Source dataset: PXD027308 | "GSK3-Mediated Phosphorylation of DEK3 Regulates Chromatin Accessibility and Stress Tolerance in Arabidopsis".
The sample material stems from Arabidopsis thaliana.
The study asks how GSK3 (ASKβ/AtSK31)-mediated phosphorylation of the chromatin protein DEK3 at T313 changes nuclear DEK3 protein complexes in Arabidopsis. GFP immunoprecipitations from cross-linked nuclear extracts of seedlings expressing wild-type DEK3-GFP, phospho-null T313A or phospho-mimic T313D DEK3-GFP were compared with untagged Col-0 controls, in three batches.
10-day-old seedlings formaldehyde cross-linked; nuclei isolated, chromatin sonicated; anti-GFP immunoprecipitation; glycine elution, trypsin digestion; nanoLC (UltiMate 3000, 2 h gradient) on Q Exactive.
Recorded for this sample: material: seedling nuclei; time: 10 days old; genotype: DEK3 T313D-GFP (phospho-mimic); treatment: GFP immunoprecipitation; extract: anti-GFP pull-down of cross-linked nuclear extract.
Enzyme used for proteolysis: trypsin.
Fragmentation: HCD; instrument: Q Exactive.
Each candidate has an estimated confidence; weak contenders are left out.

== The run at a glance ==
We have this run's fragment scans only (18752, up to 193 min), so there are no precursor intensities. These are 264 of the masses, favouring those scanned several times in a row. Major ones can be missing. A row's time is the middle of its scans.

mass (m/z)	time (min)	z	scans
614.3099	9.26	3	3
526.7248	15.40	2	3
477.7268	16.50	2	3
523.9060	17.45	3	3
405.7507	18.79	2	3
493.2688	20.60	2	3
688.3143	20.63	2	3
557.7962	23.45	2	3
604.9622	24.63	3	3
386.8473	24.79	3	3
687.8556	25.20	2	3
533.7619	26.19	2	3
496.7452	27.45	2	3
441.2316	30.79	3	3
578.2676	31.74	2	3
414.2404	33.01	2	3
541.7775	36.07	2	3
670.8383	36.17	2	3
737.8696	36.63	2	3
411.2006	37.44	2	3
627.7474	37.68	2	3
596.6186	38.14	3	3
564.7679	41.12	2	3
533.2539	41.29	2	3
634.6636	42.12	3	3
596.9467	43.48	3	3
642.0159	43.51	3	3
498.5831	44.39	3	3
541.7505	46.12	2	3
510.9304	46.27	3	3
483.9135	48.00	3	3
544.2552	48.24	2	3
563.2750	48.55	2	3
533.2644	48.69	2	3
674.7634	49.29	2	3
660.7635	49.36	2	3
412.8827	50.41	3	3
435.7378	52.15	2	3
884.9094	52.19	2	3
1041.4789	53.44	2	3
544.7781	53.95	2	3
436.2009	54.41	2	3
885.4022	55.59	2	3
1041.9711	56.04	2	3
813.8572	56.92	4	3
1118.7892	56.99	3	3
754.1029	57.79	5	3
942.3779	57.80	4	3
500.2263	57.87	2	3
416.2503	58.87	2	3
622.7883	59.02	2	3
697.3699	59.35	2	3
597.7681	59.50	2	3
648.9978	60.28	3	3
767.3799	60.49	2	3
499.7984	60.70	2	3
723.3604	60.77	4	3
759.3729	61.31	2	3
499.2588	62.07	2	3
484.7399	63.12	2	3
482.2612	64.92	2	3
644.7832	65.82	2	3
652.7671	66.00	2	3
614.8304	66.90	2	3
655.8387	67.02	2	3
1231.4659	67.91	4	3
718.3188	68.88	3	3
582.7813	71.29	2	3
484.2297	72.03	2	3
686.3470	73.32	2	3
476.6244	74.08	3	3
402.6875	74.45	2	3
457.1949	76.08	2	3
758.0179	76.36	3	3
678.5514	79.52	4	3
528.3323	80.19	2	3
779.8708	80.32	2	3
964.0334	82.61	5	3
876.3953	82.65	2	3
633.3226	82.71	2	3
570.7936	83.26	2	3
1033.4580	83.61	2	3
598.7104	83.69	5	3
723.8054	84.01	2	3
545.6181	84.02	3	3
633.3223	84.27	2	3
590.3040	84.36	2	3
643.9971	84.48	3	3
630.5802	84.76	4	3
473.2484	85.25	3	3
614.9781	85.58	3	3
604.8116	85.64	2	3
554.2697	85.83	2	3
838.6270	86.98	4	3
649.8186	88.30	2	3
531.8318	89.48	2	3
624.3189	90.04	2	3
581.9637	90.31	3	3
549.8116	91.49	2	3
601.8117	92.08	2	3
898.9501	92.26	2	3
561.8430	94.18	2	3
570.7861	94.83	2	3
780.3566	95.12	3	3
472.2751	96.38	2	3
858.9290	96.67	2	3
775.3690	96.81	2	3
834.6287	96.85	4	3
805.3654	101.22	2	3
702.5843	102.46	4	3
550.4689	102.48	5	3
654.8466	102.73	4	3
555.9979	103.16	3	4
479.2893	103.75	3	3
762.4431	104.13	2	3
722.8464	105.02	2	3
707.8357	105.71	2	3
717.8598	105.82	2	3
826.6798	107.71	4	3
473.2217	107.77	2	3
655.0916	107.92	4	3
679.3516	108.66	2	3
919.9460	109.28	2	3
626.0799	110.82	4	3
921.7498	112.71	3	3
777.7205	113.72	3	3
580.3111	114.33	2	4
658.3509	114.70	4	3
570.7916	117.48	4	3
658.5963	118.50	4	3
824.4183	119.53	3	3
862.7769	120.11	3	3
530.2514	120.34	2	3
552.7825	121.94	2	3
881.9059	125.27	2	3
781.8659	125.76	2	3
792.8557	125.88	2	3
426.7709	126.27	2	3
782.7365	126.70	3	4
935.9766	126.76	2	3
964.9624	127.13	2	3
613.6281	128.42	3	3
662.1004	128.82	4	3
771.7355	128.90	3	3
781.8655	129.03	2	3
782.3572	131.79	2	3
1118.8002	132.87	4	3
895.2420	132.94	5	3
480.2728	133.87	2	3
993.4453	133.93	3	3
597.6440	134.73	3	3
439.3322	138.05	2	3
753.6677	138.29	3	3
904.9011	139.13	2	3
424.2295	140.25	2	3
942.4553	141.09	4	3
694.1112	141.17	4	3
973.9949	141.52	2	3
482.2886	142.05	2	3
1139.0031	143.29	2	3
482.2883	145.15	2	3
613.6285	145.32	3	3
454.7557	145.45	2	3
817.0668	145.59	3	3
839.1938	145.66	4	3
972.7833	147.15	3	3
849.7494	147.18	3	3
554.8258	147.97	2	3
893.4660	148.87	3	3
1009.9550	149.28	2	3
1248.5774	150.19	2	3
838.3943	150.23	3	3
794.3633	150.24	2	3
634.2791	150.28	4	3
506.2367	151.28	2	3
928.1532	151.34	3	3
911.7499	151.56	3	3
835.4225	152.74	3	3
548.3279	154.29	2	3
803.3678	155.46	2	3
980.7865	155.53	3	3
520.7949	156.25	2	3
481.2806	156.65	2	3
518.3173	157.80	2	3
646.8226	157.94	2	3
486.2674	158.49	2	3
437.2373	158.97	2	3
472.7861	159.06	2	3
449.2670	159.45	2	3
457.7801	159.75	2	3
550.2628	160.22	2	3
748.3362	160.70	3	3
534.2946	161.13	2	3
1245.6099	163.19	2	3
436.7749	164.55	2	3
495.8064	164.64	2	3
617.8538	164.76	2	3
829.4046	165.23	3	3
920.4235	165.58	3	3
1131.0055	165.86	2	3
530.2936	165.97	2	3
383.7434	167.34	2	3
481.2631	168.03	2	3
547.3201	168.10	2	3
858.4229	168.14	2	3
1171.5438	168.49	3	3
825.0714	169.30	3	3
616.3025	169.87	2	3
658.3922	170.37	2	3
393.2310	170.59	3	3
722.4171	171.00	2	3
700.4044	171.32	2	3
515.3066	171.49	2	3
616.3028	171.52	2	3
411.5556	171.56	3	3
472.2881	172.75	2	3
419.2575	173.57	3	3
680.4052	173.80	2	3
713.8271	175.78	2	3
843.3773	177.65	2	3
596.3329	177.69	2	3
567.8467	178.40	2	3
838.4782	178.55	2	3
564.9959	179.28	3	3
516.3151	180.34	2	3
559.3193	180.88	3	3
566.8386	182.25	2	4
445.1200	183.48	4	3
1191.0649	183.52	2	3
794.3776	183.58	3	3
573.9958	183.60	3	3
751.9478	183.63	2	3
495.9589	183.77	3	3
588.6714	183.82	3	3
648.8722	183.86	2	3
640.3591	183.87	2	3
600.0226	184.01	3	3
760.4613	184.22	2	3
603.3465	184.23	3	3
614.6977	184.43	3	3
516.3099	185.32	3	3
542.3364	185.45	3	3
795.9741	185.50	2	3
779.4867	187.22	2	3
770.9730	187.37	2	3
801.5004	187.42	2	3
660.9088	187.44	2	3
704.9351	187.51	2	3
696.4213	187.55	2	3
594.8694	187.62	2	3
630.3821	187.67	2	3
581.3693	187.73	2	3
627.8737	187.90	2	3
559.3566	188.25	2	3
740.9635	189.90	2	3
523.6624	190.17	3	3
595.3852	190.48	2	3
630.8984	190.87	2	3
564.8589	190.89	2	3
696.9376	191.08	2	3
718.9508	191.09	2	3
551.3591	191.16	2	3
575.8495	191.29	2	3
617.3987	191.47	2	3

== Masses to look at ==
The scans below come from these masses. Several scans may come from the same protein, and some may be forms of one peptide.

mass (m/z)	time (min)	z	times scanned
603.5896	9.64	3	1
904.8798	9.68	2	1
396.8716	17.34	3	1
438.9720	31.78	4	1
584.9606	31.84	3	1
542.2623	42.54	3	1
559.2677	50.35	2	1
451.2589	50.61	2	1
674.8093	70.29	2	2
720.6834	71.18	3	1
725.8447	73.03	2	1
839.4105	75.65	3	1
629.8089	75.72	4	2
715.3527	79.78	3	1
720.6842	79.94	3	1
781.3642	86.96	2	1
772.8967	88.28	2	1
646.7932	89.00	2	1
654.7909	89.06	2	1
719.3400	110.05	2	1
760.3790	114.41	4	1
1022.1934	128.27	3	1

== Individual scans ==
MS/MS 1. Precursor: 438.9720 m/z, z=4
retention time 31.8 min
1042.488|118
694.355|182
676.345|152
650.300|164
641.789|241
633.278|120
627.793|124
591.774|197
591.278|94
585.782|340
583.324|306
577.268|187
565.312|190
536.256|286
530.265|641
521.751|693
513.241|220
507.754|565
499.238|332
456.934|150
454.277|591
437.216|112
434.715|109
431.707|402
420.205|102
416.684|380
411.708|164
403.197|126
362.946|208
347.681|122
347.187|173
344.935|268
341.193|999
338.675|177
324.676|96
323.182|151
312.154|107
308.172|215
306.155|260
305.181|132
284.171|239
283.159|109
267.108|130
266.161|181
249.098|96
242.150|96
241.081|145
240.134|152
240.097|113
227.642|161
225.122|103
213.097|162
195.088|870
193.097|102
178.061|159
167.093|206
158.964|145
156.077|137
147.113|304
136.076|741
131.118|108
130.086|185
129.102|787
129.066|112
Best candidate: KEQLGHEGYQEIGHK (very high, 99%)
From: Em-like protein GEA1 (EM1, Q07187)
Fragment assignments:
y1 +K 147.113
y2 +H 284.171
y3 +G 341.193
y4 +I 454.277
y4++ 227.642
y5 +E 583.324
y11++ 627.793
b6++ 347.187
b7++ +E 411.708
b9 +GY 1042.488
b9++ 521.751
b10++ +Q 585.782
b11++ +E 650.300
b14+++ +IGH 536.256
y1-H2O 129.102
y1-NH3 130.086
y2-H2O 266.161
y3-H2O 323.182
y5-H2O 565.312
y5-H2O++ 283.159
y6-NH3 694.355
y6-NH3++ 347.681
b2-H2O 240.134
b6-NH3 676.345
b6-NH3++ 338.675
b7-NH3++ 403.197
b8-NH3++ 431.707
b9-NH3++ 513.241
b10-NH3++ 577.268
b11-NH3++ 641.789
precursor-NH3++++ 434.715
internal GH-CO 167.093
internal GH 195.088
internal QL 242.150
internal HE-H2O 249.098
internal HE 267.108
internal LGH 308.172
internal LGHE 437.216
imm(Y) 136.076

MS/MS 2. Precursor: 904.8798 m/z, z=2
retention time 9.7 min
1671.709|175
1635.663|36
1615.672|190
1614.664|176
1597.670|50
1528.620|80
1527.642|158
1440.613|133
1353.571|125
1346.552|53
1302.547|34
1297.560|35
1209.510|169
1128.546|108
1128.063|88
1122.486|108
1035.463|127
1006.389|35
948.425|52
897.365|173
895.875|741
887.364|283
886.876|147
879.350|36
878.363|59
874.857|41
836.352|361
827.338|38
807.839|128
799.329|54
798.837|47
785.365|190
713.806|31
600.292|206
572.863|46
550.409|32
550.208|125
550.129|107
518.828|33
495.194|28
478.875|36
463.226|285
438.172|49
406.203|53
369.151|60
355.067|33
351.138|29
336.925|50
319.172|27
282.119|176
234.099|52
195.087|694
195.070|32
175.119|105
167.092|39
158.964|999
Best candidate: HGSSSGSSSSYGQHGSGSR (very high, 99%)
Fragment assignments:
y1 +R 175.119
y3 +GS 319.172
y4 +S 406.203
y5 +G 463.226
y6 +H 600.292
y8 +GQ 785.365
y9 +Y 948.425
y10 +S 1035.463
y11 +S 1122.486
y12 +S 1209.510
y14 +GS 1353.571
y15 +S 1440.613
y16 +S 1527.642
y17 +S 1614.664
y17++ 807.839
y18 +G 1671.709
y18++ 836.352
b2 +HG 195.087
b3 +S 282.119
b4 +S 369.151
b14 1346.552
y17-H2O++ 798.837
y17-NH3++ 799.329
y18-H2O++ 827.338
b4-H2O 351.138
b5-H2O 438.172
b6-H2O 495.194
b11-H2O 1006.389
a2 167.092
precursor-H2O++ 895.875
y17 13C 1615.672

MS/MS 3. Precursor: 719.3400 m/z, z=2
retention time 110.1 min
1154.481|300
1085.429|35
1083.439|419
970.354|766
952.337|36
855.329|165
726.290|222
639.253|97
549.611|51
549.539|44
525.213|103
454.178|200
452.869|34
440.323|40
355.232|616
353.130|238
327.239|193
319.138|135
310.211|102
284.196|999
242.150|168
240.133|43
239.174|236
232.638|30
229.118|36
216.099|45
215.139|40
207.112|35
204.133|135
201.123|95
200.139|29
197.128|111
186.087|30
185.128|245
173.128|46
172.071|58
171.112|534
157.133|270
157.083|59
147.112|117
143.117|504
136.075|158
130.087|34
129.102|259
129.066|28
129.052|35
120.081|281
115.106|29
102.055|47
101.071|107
Best candidate: GILAIDESNATC[+45.9877]GK (high, 90%)
From: Fructose-bisphosphate aldolase 3, chloroplastic (FBA3, Q9ZU52)
Fragment assignments:
y1 +K 147.112
y2 +G 204.133
y3 +C[+45.9877] 353.130
y4 +T 454.178
y5 +A 525.213
y6 +N 639.253
y7 +S 726.290
y8 +E 855.329
y9 +D 970.354
y10 +I 1083.439
y11 +A 1154.481
b2 +GI 171.112
b3 +L 284.196
b4 +A 355.232
y1-H2O 129.102
y1-NH3 130.087
y9-H2O 952.337
a2 143.117
a4 327.239
internal LA-CO 157.133
internal LA 185.128
internal NA 186.087
internal ID-CO 201.123
internal ID 229.118
imm(E) 102.055

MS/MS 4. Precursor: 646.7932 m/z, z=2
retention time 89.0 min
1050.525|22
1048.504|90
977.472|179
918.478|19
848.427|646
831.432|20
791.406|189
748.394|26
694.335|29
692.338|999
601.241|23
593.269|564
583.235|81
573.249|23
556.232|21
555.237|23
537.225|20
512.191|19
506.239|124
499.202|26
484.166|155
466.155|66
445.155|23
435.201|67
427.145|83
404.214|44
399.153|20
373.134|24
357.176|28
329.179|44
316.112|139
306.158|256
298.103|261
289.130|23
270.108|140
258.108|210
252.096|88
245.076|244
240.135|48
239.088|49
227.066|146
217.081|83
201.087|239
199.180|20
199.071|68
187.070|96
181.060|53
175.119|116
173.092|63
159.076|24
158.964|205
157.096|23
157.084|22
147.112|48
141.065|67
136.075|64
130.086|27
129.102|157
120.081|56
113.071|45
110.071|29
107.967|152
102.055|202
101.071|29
Best candidate: EDAEGVVSAEMR (very high, 99%)
From: Late embryogenesis abundant protein 32 (ECP31, Q9LJ95)
Fragment assignments:
y1 +R 175.119
y2 +M 306.158
y3 +E 435.201
y4 +A 506.239
y5 +S 593.269
y6 +V 692.338
y7 +V 791.406
y8 +G 848.427
y9 +E 977.472
y10 +A 1048.504
b2 +ED 245.076
b3 +A 316.112
b4 +E 445.155
b6 +GV 601.241
y2-NH3 289.130
b2-H2O 227.066
b3-H2O 298.103
b4-H2O 427.145
b5-H2O 484.166
b6-H2O 583.235
a1 102.055
a2 217.081
a6 573.249
internal GV-CO 129.102
internal SA-H2O 141.065
internal GV 157.096
internal SA 159.076
internal AE-CO 173.092
internal DA 187.070
internal AE 201.087
internal AEG 258.108
internal AEGV 357.176
internal DAEG 373.134

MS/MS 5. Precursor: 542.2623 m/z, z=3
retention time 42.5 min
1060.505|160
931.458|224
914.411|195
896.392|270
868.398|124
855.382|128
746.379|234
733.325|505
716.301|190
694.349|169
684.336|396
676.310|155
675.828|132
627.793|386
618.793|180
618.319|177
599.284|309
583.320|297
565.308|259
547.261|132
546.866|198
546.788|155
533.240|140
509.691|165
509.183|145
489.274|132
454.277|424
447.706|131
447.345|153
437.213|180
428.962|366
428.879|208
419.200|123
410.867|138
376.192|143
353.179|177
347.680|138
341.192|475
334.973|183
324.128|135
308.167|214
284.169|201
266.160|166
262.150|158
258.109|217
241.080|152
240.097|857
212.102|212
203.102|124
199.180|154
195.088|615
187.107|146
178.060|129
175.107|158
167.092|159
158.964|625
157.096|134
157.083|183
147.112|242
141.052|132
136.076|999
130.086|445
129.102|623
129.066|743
Relative to scan 1, this peptide measures about 128.09 Da lighter. Recurring here: scan 1's y1, y2, y3, y4, y5 and y11++. Moved by the same mass: that scan's b9 to 914.411 (b8 here).
Best candidate: EQLGHEGYQEIGHK (very high, 99%)
From: Em-like protein GEA1 (EM1, Q07187)
Fragment assignments:
y1 +K 147.112
y2 +H 284.169
y3 +G 341.192
y4 +I 454.277
y5 +E 583.320
y8 +GYQ 931.458
y9 +E 1060.505
y10++ +H 599.284
y11++ +G 627.793
y12++ +L 684.336
b2 +EQ 258.109
b8 914.411
y1-H2O 129.102
y1-NH3 130.086
y2-H2O 266.160
y5-H2O 565.308
y6-NH3 694.349
y6-NH3++ 347.680
y11-H2O++ 618.793
y12-NH3++ 675.828
b2-H2O 240.097
b2-NH3 241.080
b3-H2O 353.179
b5-H2O 547.261
b6-H2O 676.310
b7-H2O 733.325
b8-H2O 896.392
internal GH-CO 167.092
internal GH 195.088
internal GHE 324.128
internal LGHE 437.213
imm(Y) 136.076

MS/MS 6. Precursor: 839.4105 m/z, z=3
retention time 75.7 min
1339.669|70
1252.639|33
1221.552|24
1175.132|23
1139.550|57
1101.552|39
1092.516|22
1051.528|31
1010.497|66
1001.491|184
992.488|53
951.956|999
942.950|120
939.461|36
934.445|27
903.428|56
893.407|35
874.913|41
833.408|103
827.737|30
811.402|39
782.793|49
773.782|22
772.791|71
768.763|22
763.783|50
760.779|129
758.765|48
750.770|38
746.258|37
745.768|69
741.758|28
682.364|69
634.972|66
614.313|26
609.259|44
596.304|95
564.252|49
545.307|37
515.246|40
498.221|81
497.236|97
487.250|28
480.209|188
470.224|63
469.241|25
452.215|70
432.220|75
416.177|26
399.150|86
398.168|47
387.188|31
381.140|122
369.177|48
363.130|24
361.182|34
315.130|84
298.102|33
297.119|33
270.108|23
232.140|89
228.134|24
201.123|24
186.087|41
Best candidate: QGETVVPGGTGGHSLEAQEHLAEGR (very high, 99%)
From: Em-like protein GEA1 (EM1, Q07187)
Fragment assignments:
y2 +GR 232.140
y3 +E 361.182
y4 +A 432.220
y5 +L 545.307
y6 +H 682.364
y7 +E 811.402
y8 +Q 939.461
y9 +A 1010.497
y10 +E 1139.550
y11 +L 1252.639
y12 +S 1339.669
y17++ 874.913
y18++ +G 903.428
y19++ +P 951.956
y20++ +V 1001.491
y22++ +TV 1101.552
b2 +QG 186.087
b3 +E 315.130
b4 +T 416.177
b5 +V 515.246
b6 +V 614.313
y9-H2O 992.488
y19-H2O++ 942.950
b3-H2O 297.119
b3-NH3 298.102
b4-H2O 398.168
b4-NH3 399.150
b5-H2O 497.236
b5-NH3 498.221
b6-H2O 596.304
a5 487.250
precursor-H2O+++ 833.408
internal TV 201.123
internal GETV 387.188

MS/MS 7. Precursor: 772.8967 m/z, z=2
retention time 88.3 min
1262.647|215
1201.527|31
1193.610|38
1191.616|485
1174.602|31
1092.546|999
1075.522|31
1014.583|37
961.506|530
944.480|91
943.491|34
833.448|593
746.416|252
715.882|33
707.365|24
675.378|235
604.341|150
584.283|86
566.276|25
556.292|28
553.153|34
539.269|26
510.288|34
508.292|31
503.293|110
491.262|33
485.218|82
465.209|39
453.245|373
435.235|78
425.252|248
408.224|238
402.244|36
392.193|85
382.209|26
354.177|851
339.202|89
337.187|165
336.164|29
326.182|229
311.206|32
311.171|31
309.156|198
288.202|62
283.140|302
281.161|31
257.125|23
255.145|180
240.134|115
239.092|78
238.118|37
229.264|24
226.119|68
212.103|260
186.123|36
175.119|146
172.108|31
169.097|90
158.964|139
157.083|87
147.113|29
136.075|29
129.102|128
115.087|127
Best candidate: GGPAAVMQSAATTNIR (very high, 99%)
From: Late embryogenesis abundant protein 32 (ECP31, Q9LJ95)
Fragment assignments:
y1 +R 175.119
y2 +I 288.202
y3 +N 402.244
y4 +T 503.293
y5 +T 604.341
y6 +A 675.378
y7 +A 746.416
y8 +S 833.448
y9 +Q 961.506
y10 +M 1092.546
y11 +V 1191.616
y12 +A 1262.647
b3 +GGP 212.103
b4 +A 283.140
b5 +A 354.177
b6 +V 453.245
b7 +M 584.283
y8-H2O++ 408.224
y9-H2O 943.491
y9-NH3 944.480
y10-NH3 1075.522
y14-NH3++ 707.365
b5-H2O 336.164
b6-H2O 435.235
b7-H2O 566.276
a4 255.145
a5 326.182
a6 425.252
a7 556.292
internal PA 169.097
internal GPA 226.119
internal PAA 240.134
internal PAAV 339.202

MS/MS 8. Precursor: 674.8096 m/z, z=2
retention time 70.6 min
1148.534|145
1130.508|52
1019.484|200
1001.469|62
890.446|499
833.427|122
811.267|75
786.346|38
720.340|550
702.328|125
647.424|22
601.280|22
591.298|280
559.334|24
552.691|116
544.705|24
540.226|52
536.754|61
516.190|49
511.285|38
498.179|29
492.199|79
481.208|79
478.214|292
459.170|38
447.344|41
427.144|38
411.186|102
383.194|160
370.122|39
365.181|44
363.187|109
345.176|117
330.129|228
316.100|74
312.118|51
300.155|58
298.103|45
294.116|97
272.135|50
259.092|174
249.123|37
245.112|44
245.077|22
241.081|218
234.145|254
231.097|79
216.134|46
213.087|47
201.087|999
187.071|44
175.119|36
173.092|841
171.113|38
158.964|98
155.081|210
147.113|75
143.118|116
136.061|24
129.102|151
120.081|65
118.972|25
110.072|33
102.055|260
Best candidate: AEEEGIEIDESK (very high, 99%)
From: Em-like protein GEA1 (EM1, Q07187)
Fragment assignments:
y1 +K 147.113
y2 +S 234.145
y3 +E 363.187
y4 +D 478.214
y5 +I 591.298
y6 +E 720.340
y7 +I 833.427
y8 +G 890.446
y9 +E 1019.484
y10 +E 1148.534
b2 +AE 201.087
b3 +E 330.129
b4 +E 459.170
b5 +G 516.190
y1-H2O 129.102
y2-H2O 216.134
y3-H2O 345.176
y6-H2O 702.328
y9-H2O 1001.469
b3-H2O 312.118
b5-H2O 498.179
a2 173.092
internal GI-CO 143.118
internal GI 171.113
internal EG 187.071
internal EE-CO 231.097
internal EE-H2O 241.081
internal DE 245.077
internal EE 259.092
internal EGI 300.155
imm(E) 102.055

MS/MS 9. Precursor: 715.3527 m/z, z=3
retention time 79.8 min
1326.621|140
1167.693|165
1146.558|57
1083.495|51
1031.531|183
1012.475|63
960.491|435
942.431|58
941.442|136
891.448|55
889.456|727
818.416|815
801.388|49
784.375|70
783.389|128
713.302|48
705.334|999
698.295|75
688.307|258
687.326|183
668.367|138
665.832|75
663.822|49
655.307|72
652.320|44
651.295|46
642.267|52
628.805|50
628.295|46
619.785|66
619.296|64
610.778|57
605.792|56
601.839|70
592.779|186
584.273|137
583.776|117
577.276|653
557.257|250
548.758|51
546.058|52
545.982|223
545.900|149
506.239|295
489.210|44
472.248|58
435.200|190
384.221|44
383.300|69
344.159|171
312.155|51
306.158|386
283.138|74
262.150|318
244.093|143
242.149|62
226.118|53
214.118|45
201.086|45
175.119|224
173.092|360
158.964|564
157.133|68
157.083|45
Best candidate: TAGNKPVDQSDAAAIQAAEMR (very high, 99%)
From: Late embryogenesis abundant protein 32 (ECP31, Q9LJ95)
Fragment assignments:
y1 +R 175.119
y2 +M 306.158
y3 +E 435.200
y4 +A 506.239
y5 +A 577.276
y6 +Q 705.334
y7 +I 818.416
y8 +A 889.456
y9 +A 960.491
y10 +A 1031.531
y11 +D 1146.558
b2 +TA 173.092
b4 +GN 344.159
b5 +K 472.248
b7 +PV 668.367
b8 +D 783.389
b11++ +QSD 557.257
b12++ +A 592.779
b13++ +A 628.295
b14 +A 1326.621
b14++ 663.822
b16++ +IQ 784.375
y4-NH3 489.210
y6-H2O 687.326
y6-NH3 688.307
y7-NH3 801.388
b11-NH3++ 548.758
b12-H2O++ 583.776
b12-NH3++ 584.273
b13-H2O++ 619.296
b13-NH3++ 619.785
b14-NH3++ 655.307
internal AE 201.086
internal AAA 214.118
internal IQ 242.149
internal DQ 244.093
internal PVD 312.155
internal AAIQ 384.221
internal PVDQSD 642.267

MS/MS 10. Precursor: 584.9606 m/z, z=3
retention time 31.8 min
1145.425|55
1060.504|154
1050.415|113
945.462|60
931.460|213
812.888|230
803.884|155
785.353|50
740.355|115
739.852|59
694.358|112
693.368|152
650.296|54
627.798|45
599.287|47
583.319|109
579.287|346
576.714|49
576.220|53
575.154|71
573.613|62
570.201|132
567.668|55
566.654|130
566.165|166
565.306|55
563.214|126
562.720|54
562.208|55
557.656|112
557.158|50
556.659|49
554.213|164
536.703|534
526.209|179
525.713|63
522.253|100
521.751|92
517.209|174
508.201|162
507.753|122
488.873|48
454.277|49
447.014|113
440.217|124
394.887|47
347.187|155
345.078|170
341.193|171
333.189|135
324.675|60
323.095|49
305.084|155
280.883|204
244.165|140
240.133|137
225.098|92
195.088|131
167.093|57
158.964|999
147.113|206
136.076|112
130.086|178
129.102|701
The same neutral mass as scan 1, in a different charge state and at about the same time. The peaks in common include scan 1's b6++, b9++, b11++, y1, y3, y4, y5 and y11++.
Best candidate: KEQLGHEGYQEIGHK (very high, 99%)
From: Em-like protein GEA1 (EM1, Q07187)
Fragment assignments:
y1 +K 147.113
y3 +GH 341.193
y4 +I 454.277
y5 +E 583.319
y8 +GYQ 931.460
y9 +E 1060.504
y10++ +H 599.287
y11++ +G 627.798
y14++ +EQL 812.888
b6 693.368
b6++ 347.187
b8++ +EG 440.217
b9++ +Y 521.751
b11++ +QE 650.296
b14++ +IGH 803.884
y1-H2O 129.102
y1-NH3 130.086
y5-H2O 565.306
y6-NH3 694.358
y13-NH3++ 739.852
b2-H2O 240.133
precursor-NH3+++ 579.287
imm(Y) 136.076
b9++ 13C 522.253

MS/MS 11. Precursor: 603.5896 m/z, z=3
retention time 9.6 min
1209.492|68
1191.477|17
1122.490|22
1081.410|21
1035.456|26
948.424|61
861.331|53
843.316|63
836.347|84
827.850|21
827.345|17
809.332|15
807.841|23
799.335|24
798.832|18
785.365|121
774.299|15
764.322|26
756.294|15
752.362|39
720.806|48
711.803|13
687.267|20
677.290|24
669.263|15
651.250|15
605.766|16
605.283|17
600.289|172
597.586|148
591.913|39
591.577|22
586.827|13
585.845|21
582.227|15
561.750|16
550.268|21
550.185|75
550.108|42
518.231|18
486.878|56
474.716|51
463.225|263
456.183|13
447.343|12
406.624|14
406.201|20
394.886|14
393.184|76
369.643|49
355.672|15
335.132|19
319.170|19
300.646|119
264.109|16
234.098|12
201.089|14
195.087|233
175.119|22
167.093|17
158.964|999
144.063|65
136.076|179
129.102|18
The same neutral mass as scan 2, at another charge and at about the same time. Recurring here: scan 2's y5, y6, y8, y9, y10, y11, y17++ and y18++.
Best candidate: HGSSSGSSSSYGQHGSGSR (very high, 99%)
Fragment assignments:
y1 +R 175.119
y3 +GS 319.170
y4 +S 406.201
y5 +G 463.225
y6 +H 600.289
y6++ 300.646
y8 +GQ 785.365
y8++ 393.184
y9 +Y 948.424
y9++ 474.716
y10 +S 1035.456
y10++ 518.231
y11 +S 1122.490
y11++ 561.750
y14++ +GSS 677.290
y15++ +S 720.806
y16++ +S 764.322
y17++ +S 807.841
y18++ +G 836.347
b2 +HG 195.087
b5 +SSS 456.183
b8 +GSS 687.267
b9 +S 774.299
b10 +S 861.331
b12 +YG 1081.410
y7-H2O++ 355.672
y15-H2O++ 711.803
y17-H2O++ 798.832
y18-H2O++ 827.345
b3-H2O 264.109
b7-H2O 582.227
b8-H2O 669.263
b8-H2O++ 335.132
b9-H2O 756.294
b10-H2O 843.316
a2 167.093
precursor-H2O+++ 597.586
imm(Y) 136.076
y17-H2O++ 13C 799.335
y18-H2O++ 13C 827.850

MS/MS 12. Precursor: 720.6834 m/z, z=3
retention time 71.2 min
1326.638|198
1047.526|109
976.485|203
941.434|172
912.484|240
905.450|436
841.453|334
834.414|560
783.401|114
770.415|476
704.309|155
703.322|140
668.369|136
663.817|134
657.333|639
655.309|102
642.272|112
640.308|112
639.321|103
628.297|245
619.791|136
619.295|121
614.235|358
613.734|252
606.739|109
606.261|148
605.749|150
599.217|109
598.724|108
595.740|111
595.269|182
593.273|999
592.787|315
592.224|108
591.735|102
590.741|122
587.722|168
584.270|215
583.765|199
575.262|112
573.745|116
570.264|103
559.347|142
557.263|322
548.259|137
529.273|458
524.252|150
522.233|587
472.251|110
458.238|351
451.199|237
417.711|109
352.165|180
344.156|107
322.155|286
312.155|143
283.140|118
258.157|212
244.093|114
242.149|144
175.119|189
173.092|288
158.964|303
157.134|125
Relative to scan 9, the neutral mass is about 15.99 Da heavier. The peaks in common include that scan's b7, b8, b11++, b12++, b13++, b14, b14++ and y1. Moved by the same mass: scan 9's y2 to 322.155, y3 to 451.199, y4 to 522.233, y5 to 593.273, y7 to 834.414.
Best candidate: TAGNKPVDQSDAAAIQAAEM[Oxidation]R (very high, 99%)
From: Late embryogenesis abundant protein 32 (ECP31, Q9LJ95)
Fragment assignments:
y1 +R 175.119
y2 +M[Oxidation] 322.155
y3 +E 451.199
y4 +A 522.233
y5 +A 593.273
y7 +IQ 834.414
y7++ 417.711
y8 +A 905.450
y9 +A 976.485
y10 +A 1047.526
b2 +TA 173.092
b4 +GN 344.156
b5 +K 472.251
b7 +PV 668.369
b8 +D 783.401
b11++ +QSD 557.263
b12++ +A 592.787
b13++ +A 628.297
b14 +A 1326.638
b14++ 663.817
y2-CH4SO 258.157
y4-CH4SO 458.238
y5-CH4SO 529.273
y5-H2O 575.262
y6-CH4SO 657.333
y6-H2O 703.322
y6-NH3 704.309
y6-H2O++ 352.165
y7-CH4SO 770.415
y8-CH4SO 841.453
y9-CH4SO 912.484
b11-H2O++ 548.259
b12-NH3++ 584.270
b13-H2O++ 619.295
b13-NH3++ 619.791
b14-NH3++ 655.309
internal IQ 242.149
internal DQ 244.093
internal PVD 312.155
internal PVDQSD 642.272

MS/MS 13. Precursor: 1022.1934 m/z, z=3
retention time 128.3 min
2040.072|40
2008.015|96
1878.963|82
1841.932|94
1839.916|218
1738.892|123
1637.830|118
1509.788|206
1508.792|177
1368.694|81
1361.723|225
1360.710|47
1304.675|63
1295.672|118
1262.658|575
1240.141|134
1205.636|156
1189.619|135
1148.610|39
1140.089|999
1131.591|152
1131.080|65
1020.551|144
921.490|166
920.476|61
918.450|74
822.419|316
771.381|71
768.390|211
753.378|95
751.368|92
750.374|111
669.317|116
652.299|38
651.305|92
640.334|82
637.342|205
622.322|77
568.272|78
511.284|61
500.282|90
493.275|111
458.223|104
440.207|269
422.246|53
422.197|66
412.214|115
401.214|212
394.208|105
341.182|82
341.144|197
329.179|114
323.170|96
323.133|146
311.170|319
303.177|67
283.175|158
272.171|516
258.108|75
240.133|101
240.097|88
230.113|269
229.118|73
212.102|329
Best candidate: GATVEQTVPAATVTTEFVGGQVVGQHVEPR (very high, 99%)
From: Late embryogenesis abundant protein 32 (ECP31, Q9LJ95)
Fragment assignments:
y2 +PR 272.171
y3 +E 401.214
y4 +V 500.282
y5 +H 637.342
y7 +GQ 822.419
y8 +V 921.490
y9 +V 1020.551
y10 +Q 1148.610
y11 +G 1205.636
y12 +G 1262.658
y13 +V 1361.723
y14 +F 1508.792
y15 +E 1637.830
y16 +T 1738.892
y17 +T 1839.916
y17++ 920.476
y19 +TV 2040.072
y22++ +PAA 1140.089
y23++ +V 1189.619
y24++ +T 1240.141
y26++ +EQ 1368.694
b3 +GAT 230.113
b4 +V 329.179
b5 +E 458.223
y10-NH3 1131.591
y22-H2O++ 1131.080
y25-NH3++ 1295.672
b3-H2O 212.102
b4-H2O 311.170
b5-H2O 440.207
b6-H2O 568.272
b7-H2O 669.317
b8-H2O 768.390
b19-H2O 1841.932
internal VE 229.118
internal EQ-H2O 240.097
internal PAA 240.133
internal EQ 258.108
internal PAAT 341.182
y14 13C 1509.788

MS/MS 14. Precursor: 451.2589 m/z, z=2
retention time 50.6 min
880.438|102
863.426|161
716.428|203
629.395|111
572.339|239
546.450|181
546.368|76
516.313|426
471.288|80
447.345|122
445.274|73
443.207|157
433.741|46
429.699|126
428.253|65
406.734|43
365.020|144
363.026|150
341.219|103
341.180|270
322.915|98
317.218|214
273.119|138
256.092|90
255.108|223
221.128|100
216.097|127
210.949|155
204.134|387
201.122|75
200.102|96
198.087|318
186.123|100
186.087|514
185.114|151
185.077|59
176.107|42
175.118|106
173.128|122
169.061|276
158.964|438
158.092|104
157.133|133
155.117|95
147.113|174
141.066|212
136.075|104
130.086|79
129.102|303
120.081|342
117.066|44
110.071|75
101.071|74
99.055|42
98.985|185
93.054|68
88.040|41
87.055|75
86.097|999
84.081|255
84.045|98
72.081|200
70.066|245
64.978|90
Best candidate: ANSLAQLGK (very high, 99%)
From: Fructose-bisphosphate aldolase 3, chloroplastic (FBA3, Q9ZU52) (or a close relative)
Fragment assignments:
y1 +K 147.113
y2 +G 204.134
y3 +L 317.218
y4 +Q 445.274
y5 +A 516.313
y6 +L 629.395
y7 +S 716.428
b2 +AN 186.087
b3 +S 273.119
y1-H2O 129.102
y1-NH3 130.086
y2-H2O 186.123
y4-NH3 428.253
y8-H2O++ 406.734
b2-NH3 169.061
b3-H2O 255.108
b3-NH3 256.092
a2 158.092
imm(Q-NH3) 84.045
imm(K-NH3) 84.081
imm(L/I) 86.097
imm(N) 87.055
imm(Q) 101.071

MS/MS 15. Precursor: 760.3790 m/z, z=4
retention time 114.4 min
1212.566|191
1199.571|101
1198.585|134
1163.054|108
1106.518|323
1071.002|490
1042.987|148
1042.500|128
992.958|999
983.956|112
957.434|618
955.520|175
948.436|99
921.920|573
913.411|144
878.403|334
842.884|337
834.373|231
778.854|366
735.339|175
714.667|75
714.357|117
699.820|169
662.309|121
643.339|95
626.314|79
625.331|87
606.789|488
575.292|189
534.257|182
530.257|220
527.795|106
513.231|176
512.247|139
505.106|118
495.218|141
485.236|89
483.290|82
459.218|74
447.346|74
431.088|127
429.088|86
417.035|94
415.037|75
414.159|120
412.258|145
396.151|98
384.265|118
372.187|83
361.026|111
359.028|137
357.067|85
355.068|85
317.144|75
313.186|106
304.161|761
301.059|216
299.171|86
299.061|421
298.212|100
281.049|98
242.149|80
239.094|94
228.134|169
Best candidate: ASGTNVIALAGVAASAQSAADHNATVDRDER (very high, 99%)
From: Late embryogenesis abundant protein 32 (ECP31, Q9LJ95)
Fragment assignments:
y2 +ER 304.161
y4 +RD 575.292
y10 1212.566
y10++ 606.789
y12++ +AD 699.820
y13++ +A 735.339
y14++ +S 778.854
y15++ +Q 842.884
y16++ +A 878.403
y17++ +S 921.920
y18++ +A 957.434
y19++ +A 992.958
y19+++ 662.309
y20++ +V 1042.500
y21++ +G 1071.002
y22++ +A 1106.518
y23++ +L 1163.054
y24++ +A 1198.585
b4 317.144
b6 +NV 530.257
b7 +I 643.339
b11 955.520
y15-NH3++ 834.373
y17-NH3++ 913.411
y18-H2O++ 948.436
y19-H2O++ 983.956
b5-NH3 414.159
b6-H2O 512.247
b6-NH3 513.231
b7-H2O 625.331
b7-NH3 626.314
internal AGV 228.134
internal LAG 242.149
internal IAL 298.212
internal AGVA 299.171
internal ALAG 313.186
internal GTNV 372.187

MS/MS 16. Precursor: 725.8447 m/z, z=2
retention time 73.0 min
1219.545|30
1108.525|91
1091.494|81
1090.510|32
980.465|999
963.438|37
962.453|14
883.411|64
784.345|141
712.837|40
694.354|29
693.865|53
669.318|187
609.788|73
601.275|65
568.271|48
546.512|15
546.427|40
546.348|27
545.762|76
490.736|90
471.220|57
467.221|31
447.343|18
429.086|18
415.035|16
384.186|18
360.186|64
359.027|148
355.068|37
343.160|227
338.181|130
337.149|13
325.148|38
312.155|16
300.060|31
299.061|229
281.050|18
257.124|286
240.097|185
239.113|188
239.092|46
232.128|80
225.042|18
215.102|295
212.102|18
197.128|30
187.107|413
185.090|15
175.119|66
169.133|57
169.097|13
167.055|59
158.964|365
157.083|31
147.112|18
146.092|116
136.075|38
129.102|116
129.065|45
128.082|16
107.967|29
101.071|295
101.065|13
Best candidate: DVQQPVDTTEYR (very high, 99%)
From: AT3g15280/K7L4_8 (At3g15280, Q9LDN8)
Fragment assignments:
y1 +R 175.119
y2 +Y 338.181
y3 +E 467.221
y5 +TT 669.318
y6 +D 784.345
y8 +PV 980.465
y8++ 490.736
y9 +Q 1108.525
b2 +DV 215.102
b3 +Q 343.160
b4 +Q 471.220
b5 +P 568.271
b8 +VDT 883.411
y8-H2O 962.453
y8-NH3 963.438
y9-H2O 1090.510
y9-NH3 1091.494
y9-H2O++ 545.762
y10-NH3 1219.545
y10-H2O++ 609.788
b3-H2O 325.148
a2 187.107
internal PV-CO 169.133
internal PV 197.128
internal QQ 257.124
internal PVD 312.155
imm(Q) 101.071
imm(Y) 136.075

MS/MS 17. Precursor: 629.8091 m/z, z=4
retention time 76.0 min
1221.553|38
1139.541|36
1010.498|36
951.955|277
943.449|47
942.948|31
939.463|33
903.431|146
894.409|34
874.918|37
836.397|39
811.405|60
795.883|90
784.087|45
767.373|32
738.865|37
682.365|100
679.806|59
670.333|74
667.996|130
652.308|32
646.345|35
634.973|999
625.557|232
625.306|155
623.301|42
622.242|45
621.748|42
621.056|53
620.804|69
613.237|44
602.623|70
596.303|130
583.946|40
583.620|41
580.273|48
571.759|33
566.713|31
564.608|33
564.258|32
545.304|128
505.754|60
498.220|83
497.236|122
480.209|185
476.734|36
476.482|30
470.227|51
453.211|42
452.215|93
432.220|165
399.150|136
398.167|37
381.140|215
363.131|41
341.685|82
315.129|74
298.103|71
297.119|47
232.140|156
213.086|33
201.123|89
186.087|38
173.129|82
The same neutral mass as scan 6, at another charge and at about the same time. Shared peaks include that scan's y6, y7, y8, y9, y10, y17++, y18++ and y19++.
Best candidate: QGETVVPGGTGGHSLEAQEHLAEGR (very high, 99%)
From: Em-like protein GEA1 (EM1, Q07187)
Fragment assignments:
y2 +GR 232.140
y4 +AE 432.220
y5 +L 545.304
y6 +H 682.365
y6++ 341.685
y7 +E 811.405
y8 +Q 939.463
y9 +A 1010.498
y9++ 505.754
y10 +E 1139.541
y12++ +SL 670.333
y13++ +H 738.865
y14++ +G 767.373
y15++ +G 795.883
y16+++ +T 564.608
y17++ +G 874.918
y17+++ 583.620
y18++ +G 903.431
y18+++ 602.623
y19++ +P 951.955
y19+++ 634.973
y20+++ +V 667.996
b2 +QG 186.087
b3 +E 315.129
y19-H2O++ 942.948
y19-NH3++ 943.449
b3-H2O 297.119
b3-NH3 298.103
b4-H2O 398.167
b4-NH3 399.150
b5-H2O 497.236
b5-NH3 498.220
b6-H2O 596.303
b13-H2O++ 580.273
precursor-H2O++++ 625.306
precursor-NH3++++ 625.557
internal TV-CO 173.129
internal TV 201.123

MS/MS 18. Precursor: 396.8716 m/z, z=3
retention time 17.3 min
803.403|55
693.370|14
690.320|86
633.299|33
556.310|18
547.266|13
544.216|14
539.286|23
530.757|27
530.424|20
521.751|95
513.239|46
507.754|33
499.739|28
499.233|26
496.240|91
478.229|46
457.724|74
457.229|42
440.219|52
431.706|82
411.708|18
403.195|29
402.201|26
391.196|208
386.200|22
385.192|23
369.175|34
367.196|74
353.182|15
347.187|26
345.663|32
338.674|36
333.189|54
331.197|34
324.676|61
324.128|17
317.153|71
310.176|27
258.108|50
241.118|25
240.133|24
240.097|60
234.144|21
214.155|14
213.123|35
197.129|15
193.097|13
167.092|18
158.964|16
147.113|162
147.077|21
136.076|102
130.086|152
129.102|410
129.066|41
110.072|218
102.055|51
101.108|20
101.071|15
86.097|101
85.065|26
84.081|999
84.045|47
Best candidate: KEQLGHEGYK (very high, 99%)
From: Em-like protein GEA1 (EM1, Q07187)
Fragment assignments:
y1 +K 147.113
y2 +Y 310.176
y3 +G 367.196
y4 +E 496.240
y5 +H 633.299
y5++ 317.153
y6 +G 690.320
y6++ 345.663
y7 +L 803.403
y7++ 402.201
y9++ +EQ 530.757
b3 +KEQ 386.200
b5 +LG 556.310
b6 +H 693.370
b6++ 347.187
b7++ +E 411.708
b8++ +G 440.219
b9++ +Y 521.751
y1-H2O 129.102
y1-NH3 130.086
y2-NH3++ 147.077
y4-H2O 478.229
y8-H2O++ 457.229
y8-NH3++ 457.724
b2-H2O 240.133
b2-NH3 241.118
b3-NH3 369.175
b5-NH3 539.286
b6-NH3++ 338.674
b7-NH3++ 403.195
b8-NH3++ 431.706
b9-NH3++ 513.239
a1 101.108
precursor-NH3+++ 391.196
internal EQ-H2O 240.097
internal EQ 258.108
internal GHE 324.128
imm(E-H2O) 84.045
imm(K-NH3) 84.081
imm(L/I) 86.097
imm(Q) 101.071
imm(E) 102.055
imm(H) 110.072
imm(Y) 136.076

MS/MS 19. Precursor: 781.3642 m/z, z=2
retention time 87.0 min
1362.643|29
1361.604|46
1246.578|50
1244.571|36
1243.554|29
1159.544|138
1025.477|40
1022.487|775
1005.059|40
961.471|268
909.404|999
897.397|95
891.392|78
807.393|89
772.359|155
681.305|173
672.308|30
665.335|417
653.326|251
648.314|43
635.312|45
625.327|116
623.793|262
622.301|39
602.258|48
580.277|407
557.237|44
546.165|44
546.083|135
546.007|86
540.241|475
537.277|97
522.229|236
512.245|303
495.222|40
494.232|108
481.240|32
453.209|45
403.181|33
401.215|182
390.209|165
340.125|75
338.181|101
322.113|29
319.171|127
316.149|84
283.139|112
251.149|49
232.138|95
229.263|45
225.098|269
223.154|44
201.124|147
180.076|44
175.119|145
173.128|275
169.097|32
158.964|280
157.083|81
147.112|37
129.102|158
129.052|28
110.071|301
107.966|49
Best candidate: SLDSHIEDQFASGR (very high, 99%)
From: Small ribosomal subunit protein eS8z (RPS8A, Q93VG5)
Fragment assignments:
y1 +R 175.119
y2 +G 232.138
y3 +S 319.171
y4 +A 390.209
y5 +F 537.277
y6 +Q 665.335
y8 +ED 909.404
y9 +I 1022.487
y10 +H 1159.544
y10++ 580.277
y11 +S 1246.578
y11++ 623.793
y12 +D 1361.604
y12++ 681.305
b2 +SL 201.124
b3 +D 316.149
b4 +S 403.181
b5 +H 540.241
b6 +I 653.326
b8 +ED 897.397
b11 +QFA 1243.554
y6-NH3 648.314
y8-H2O 891.392
b5-H2O 522.229
b6-H2O 635.312
a2 173.128
a5 512.245
a6 625.327
precursor-H2O++ 772.359
internal HI-CO 223.154
internal SH 225.098
internal HI 251.149
internal DSH-H2O 322.113
internal SHI 338.181
internal DSH 340.125
internal LDSH 453.209
internal HIED 495.222
imm(H) 110.071

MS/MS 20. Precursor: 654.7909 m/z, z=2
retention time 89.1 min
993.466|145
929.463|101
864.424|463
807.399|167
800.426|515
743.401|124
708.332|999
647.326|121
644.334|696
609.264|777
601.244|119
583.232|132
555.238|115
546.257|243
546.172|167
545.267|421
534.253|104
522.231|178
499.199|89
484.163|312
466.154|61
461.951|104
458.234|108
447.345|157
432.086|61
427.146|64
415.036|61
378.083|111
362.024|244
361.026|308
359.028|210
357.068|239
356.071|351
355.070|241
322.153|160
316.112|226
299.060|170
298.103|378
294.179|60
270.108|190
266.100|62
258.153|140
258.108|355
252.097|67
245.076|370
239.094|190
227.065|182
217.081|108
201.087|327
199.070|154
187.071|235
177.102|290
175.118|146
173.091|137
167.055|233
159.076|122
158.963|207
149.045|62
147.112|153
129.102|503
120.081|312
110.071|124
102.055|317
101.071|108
Compared with scan 4, this peptide measures about 16.00 Da heavier. Shared peaks include scan 4's b2, b3, b6 and y1. Shifted by that mass: that scan's y2 to 322.153, y4 to 522.231, y5 to 609.264, y6 to 708.332, y7 to 807.399.
Best candidate: EDAEGVVSAEM[Oxidation]R (very high, 99%)
From: Late embryogenesis abundant protein 32 (ECP31, Q9LJ95)
Fragment assignments:
y1 +R 175.118
y2 +M[Oxidation] 322.153
y4 +AE 522.231
y5 +S 609.264
y6 +V 708.332
y7 +V 807.399
y8 +G 864.424
y9 +E 993.466
b2 +ED 245.076
b3 +A 316.112
b6 +EGV 601.244
y2-CH4SO 258.153
y4-CH4SO 458.234
y5-CH4SO 545.267
y6-CH4SO 644.334
y7-CH4SO 743.401
y8-CH4SO 800.426
y9-CH4SO 929.463
b2-H2O 227.065
b3-H2O 298.103
b4-H2O 427.146
b5-H2O 484.163
b6-H2O 583.232
a1 102.055
a2 217.081
internal AEG 258.108

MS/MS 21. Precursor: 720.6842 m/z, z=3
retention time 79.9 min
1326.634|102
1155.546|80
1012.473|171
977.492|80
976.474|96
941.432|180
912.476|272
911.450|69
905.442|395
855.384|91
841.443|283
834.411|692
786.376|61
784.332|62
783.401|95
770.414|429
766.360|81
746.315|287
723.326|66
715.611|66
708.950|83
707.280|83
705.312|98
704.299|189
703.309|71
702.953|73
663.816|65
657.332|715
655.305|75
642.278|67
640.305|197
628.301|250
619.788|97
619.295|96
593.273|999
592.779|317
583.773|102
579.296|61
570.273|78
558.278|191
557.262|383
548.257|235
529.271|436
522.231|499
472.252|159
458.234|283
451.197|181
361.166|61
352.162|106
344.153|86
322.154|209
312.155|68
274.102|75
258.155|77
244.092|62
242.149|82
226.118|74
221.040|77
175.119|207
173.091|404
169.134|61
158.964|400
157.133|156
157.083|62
Same precursor as scan 12, but 9 min later. The peaks in common include scan 12's y1, y2, y3, y4, y5, y7, y8 and y9.
Best candidate: TAGNKPVDQSDAAAIQAAEM[Oxidation]R (very high, 99%)
From: Late embryogenesis abundant protein 32 (ECP31, Q9LJ95)
Fragment assignments:
y1 +R 175.119
y2 +M[Oxidation] 322.154
y3 +E 451.197
y4 +A 522.231
y5 +A 593.273
y6++ +Q 361.166
y7 +I 834.411
y8 +A 905.442
y9 +A 976.474
b2 +TA 173.091
b4 +GN 344.153
b5 +K 472.252
b8 +PVD 783.401
b9 +Q 911.450
b11++ +SD 557.262
b12++ +A 592.779
b13++ +A 628.301
b14 +A 1326.634
b14++ 663.816
y2-CH4SO 258.155
y4-CH4SO 458.234
y5-CH4SO 529.271
y6-CH4SO 657.332
y6-H2O 703.309
y6-NH3 704.299
y6-H2O++ 352.162
y7-CH4SO 770.414
b8-NH3 766.360
b11-H2O++ 548.257
b12-H2O++ 583.773
b13-H2O++ 619.295
b13-NH3++ 619.788
b14-NH3++ 655.305
internal IQ 242.149
internal DQ 244.092
internal SDA 274.102
internal PVD 312.155

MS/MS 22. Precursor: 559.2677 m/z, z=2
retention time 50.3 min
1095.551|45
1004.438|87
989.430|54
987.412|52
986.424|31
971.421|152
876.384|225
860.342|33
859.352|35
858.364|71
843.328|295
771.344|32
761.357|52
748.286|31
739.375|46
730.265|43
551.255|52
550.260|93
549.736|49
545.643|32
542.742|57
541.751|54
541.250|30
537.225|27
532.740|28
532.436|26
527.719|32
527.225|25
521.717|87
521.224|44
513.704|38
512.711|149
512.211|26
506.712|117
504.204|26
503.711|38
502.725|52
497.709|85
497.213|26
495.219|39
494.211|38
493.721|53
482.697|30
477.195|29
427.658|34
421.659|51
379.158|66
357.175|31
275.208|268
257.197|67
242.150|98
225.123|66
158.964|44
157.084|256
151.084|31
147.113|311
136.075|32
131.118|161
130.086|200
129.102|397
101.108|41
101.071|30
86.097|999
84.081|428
Best candidate: IQDWYDKK + a sodium ion in place of a proton (+21.982 Da) (site open) (high, 90%)
Fragment assignments:
y1 +K 147.113
y2 +K 275.208
y5 +WYD[Cation:Na] 761.357
y6 +D 876.384
y7 +Q 1004.438
y7++ 502.725
b2 +IQ 242.150
b3 +D 357.175
b6 +WYD[Cation:Na] 843.328
b7 +K 971.421
y1-H2O 129.102
y1-NH3 130.086
y2-H2O 257.197
y6-NH3 859.352
y7-H2O 986.424
y7-NH3 987.412
y7-H2O++ 493.721
y7-NH3++ 494.211
b2-NH3 225.123
precursor-H2O++ 550.260
imm(K-NH3) 84.081
imm(L/I) 86.097
imm(Q) 101.071
imm(K) 101.108
imm(Y) 136.075

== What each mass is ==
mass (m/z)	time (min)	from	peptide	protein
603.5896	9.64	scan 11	HGSSSGSSSSYGQHGSGSR	-
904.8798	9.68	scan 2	HGSSSGSSSSYGQHGSGSR	-
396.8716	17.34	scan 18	KEQLGHEGYK	EM1
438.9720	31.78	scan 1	KEQLGHEGYQEIGHK	EM1
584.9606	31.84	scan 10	KEQLGHEGYQEIGHK	EM1
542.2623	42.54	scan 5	EQLGHEGYQEIGHK	EM1
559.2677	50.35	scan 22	IQDWYDKK with a sodium ion in place of a proton (+21.982 Da) (unlocalised)	-
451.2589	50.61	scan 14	ANSLAQLGK	FBA3 (or a close relative)
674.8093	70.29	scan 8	AEEEGIEIDESK	EM1
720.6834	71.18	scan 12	TAGNKPVDQSDAAAIQAAEM[Oxidation]R	ECP31
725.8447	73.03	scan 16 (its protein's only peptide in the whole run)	DVQQPVDTTEYR	AT3g15280/K7L4_8 (Q9LDN8) (rests on one peptide)
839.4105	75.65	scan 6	QGETVVPGGTGGHSLEAQEHLAEGR	EM1
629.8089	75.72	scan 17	QGETVVPGGTGGHSLEAQEHLAEGR	EM1
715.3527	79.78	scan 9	TAGNKPVDQSDAAAIQAAEMR	ECP31
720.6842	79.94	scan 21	TAGNKPVDQSDAAAIQAAEM[Oxidation]R	ECP31
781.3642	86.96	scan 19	SLDSHIEDQFASGR	RPS8A
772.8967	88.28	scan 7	GGPAAVMQSAATTNIR	ECP31
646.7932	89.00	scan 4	EDAEGVVSAEMR	ECP31
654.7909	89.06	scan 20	EDAEGVVSAEM[Oxidation]R	ECP31
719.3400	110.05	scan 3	GILAIDESNATC[+45.9877]GK	FBA3
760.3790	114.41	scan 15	ASGTNVIALAGVAASAQSAADHNATVDRDER	ECP31
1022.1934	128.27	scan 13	GATVEQTVPAATVTTEFVGGQVVGQHVEPR	ECP31

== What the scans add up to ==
- Scans 1, 5, 6, 8, 10, 17 and 18: 5 peptides of Em-like protein GEA1 (EM1, Q07187). These scans cover residues 17-41, 49-63, 109-118 and 137-148 of its 152 residues.
- Scans 3 and 14: 2 peptides of Fructose-bisphosphate aldolase 3, chloroplastic (FBA3, Q9ZU52). These scans cover residues 61-74 and 362-370 of its 391 residues. 1 of the peptides could also come from a close relative.
- Scans 4, 7, 9, 12, 13, 15, 20 and 21: 5 peptides of Late embryogenesis abundant protein 32 (ECP31, Q9LJ95). These scans cover residues 52-67, 84-113, 142-193 and 217-228 of its 256 residues.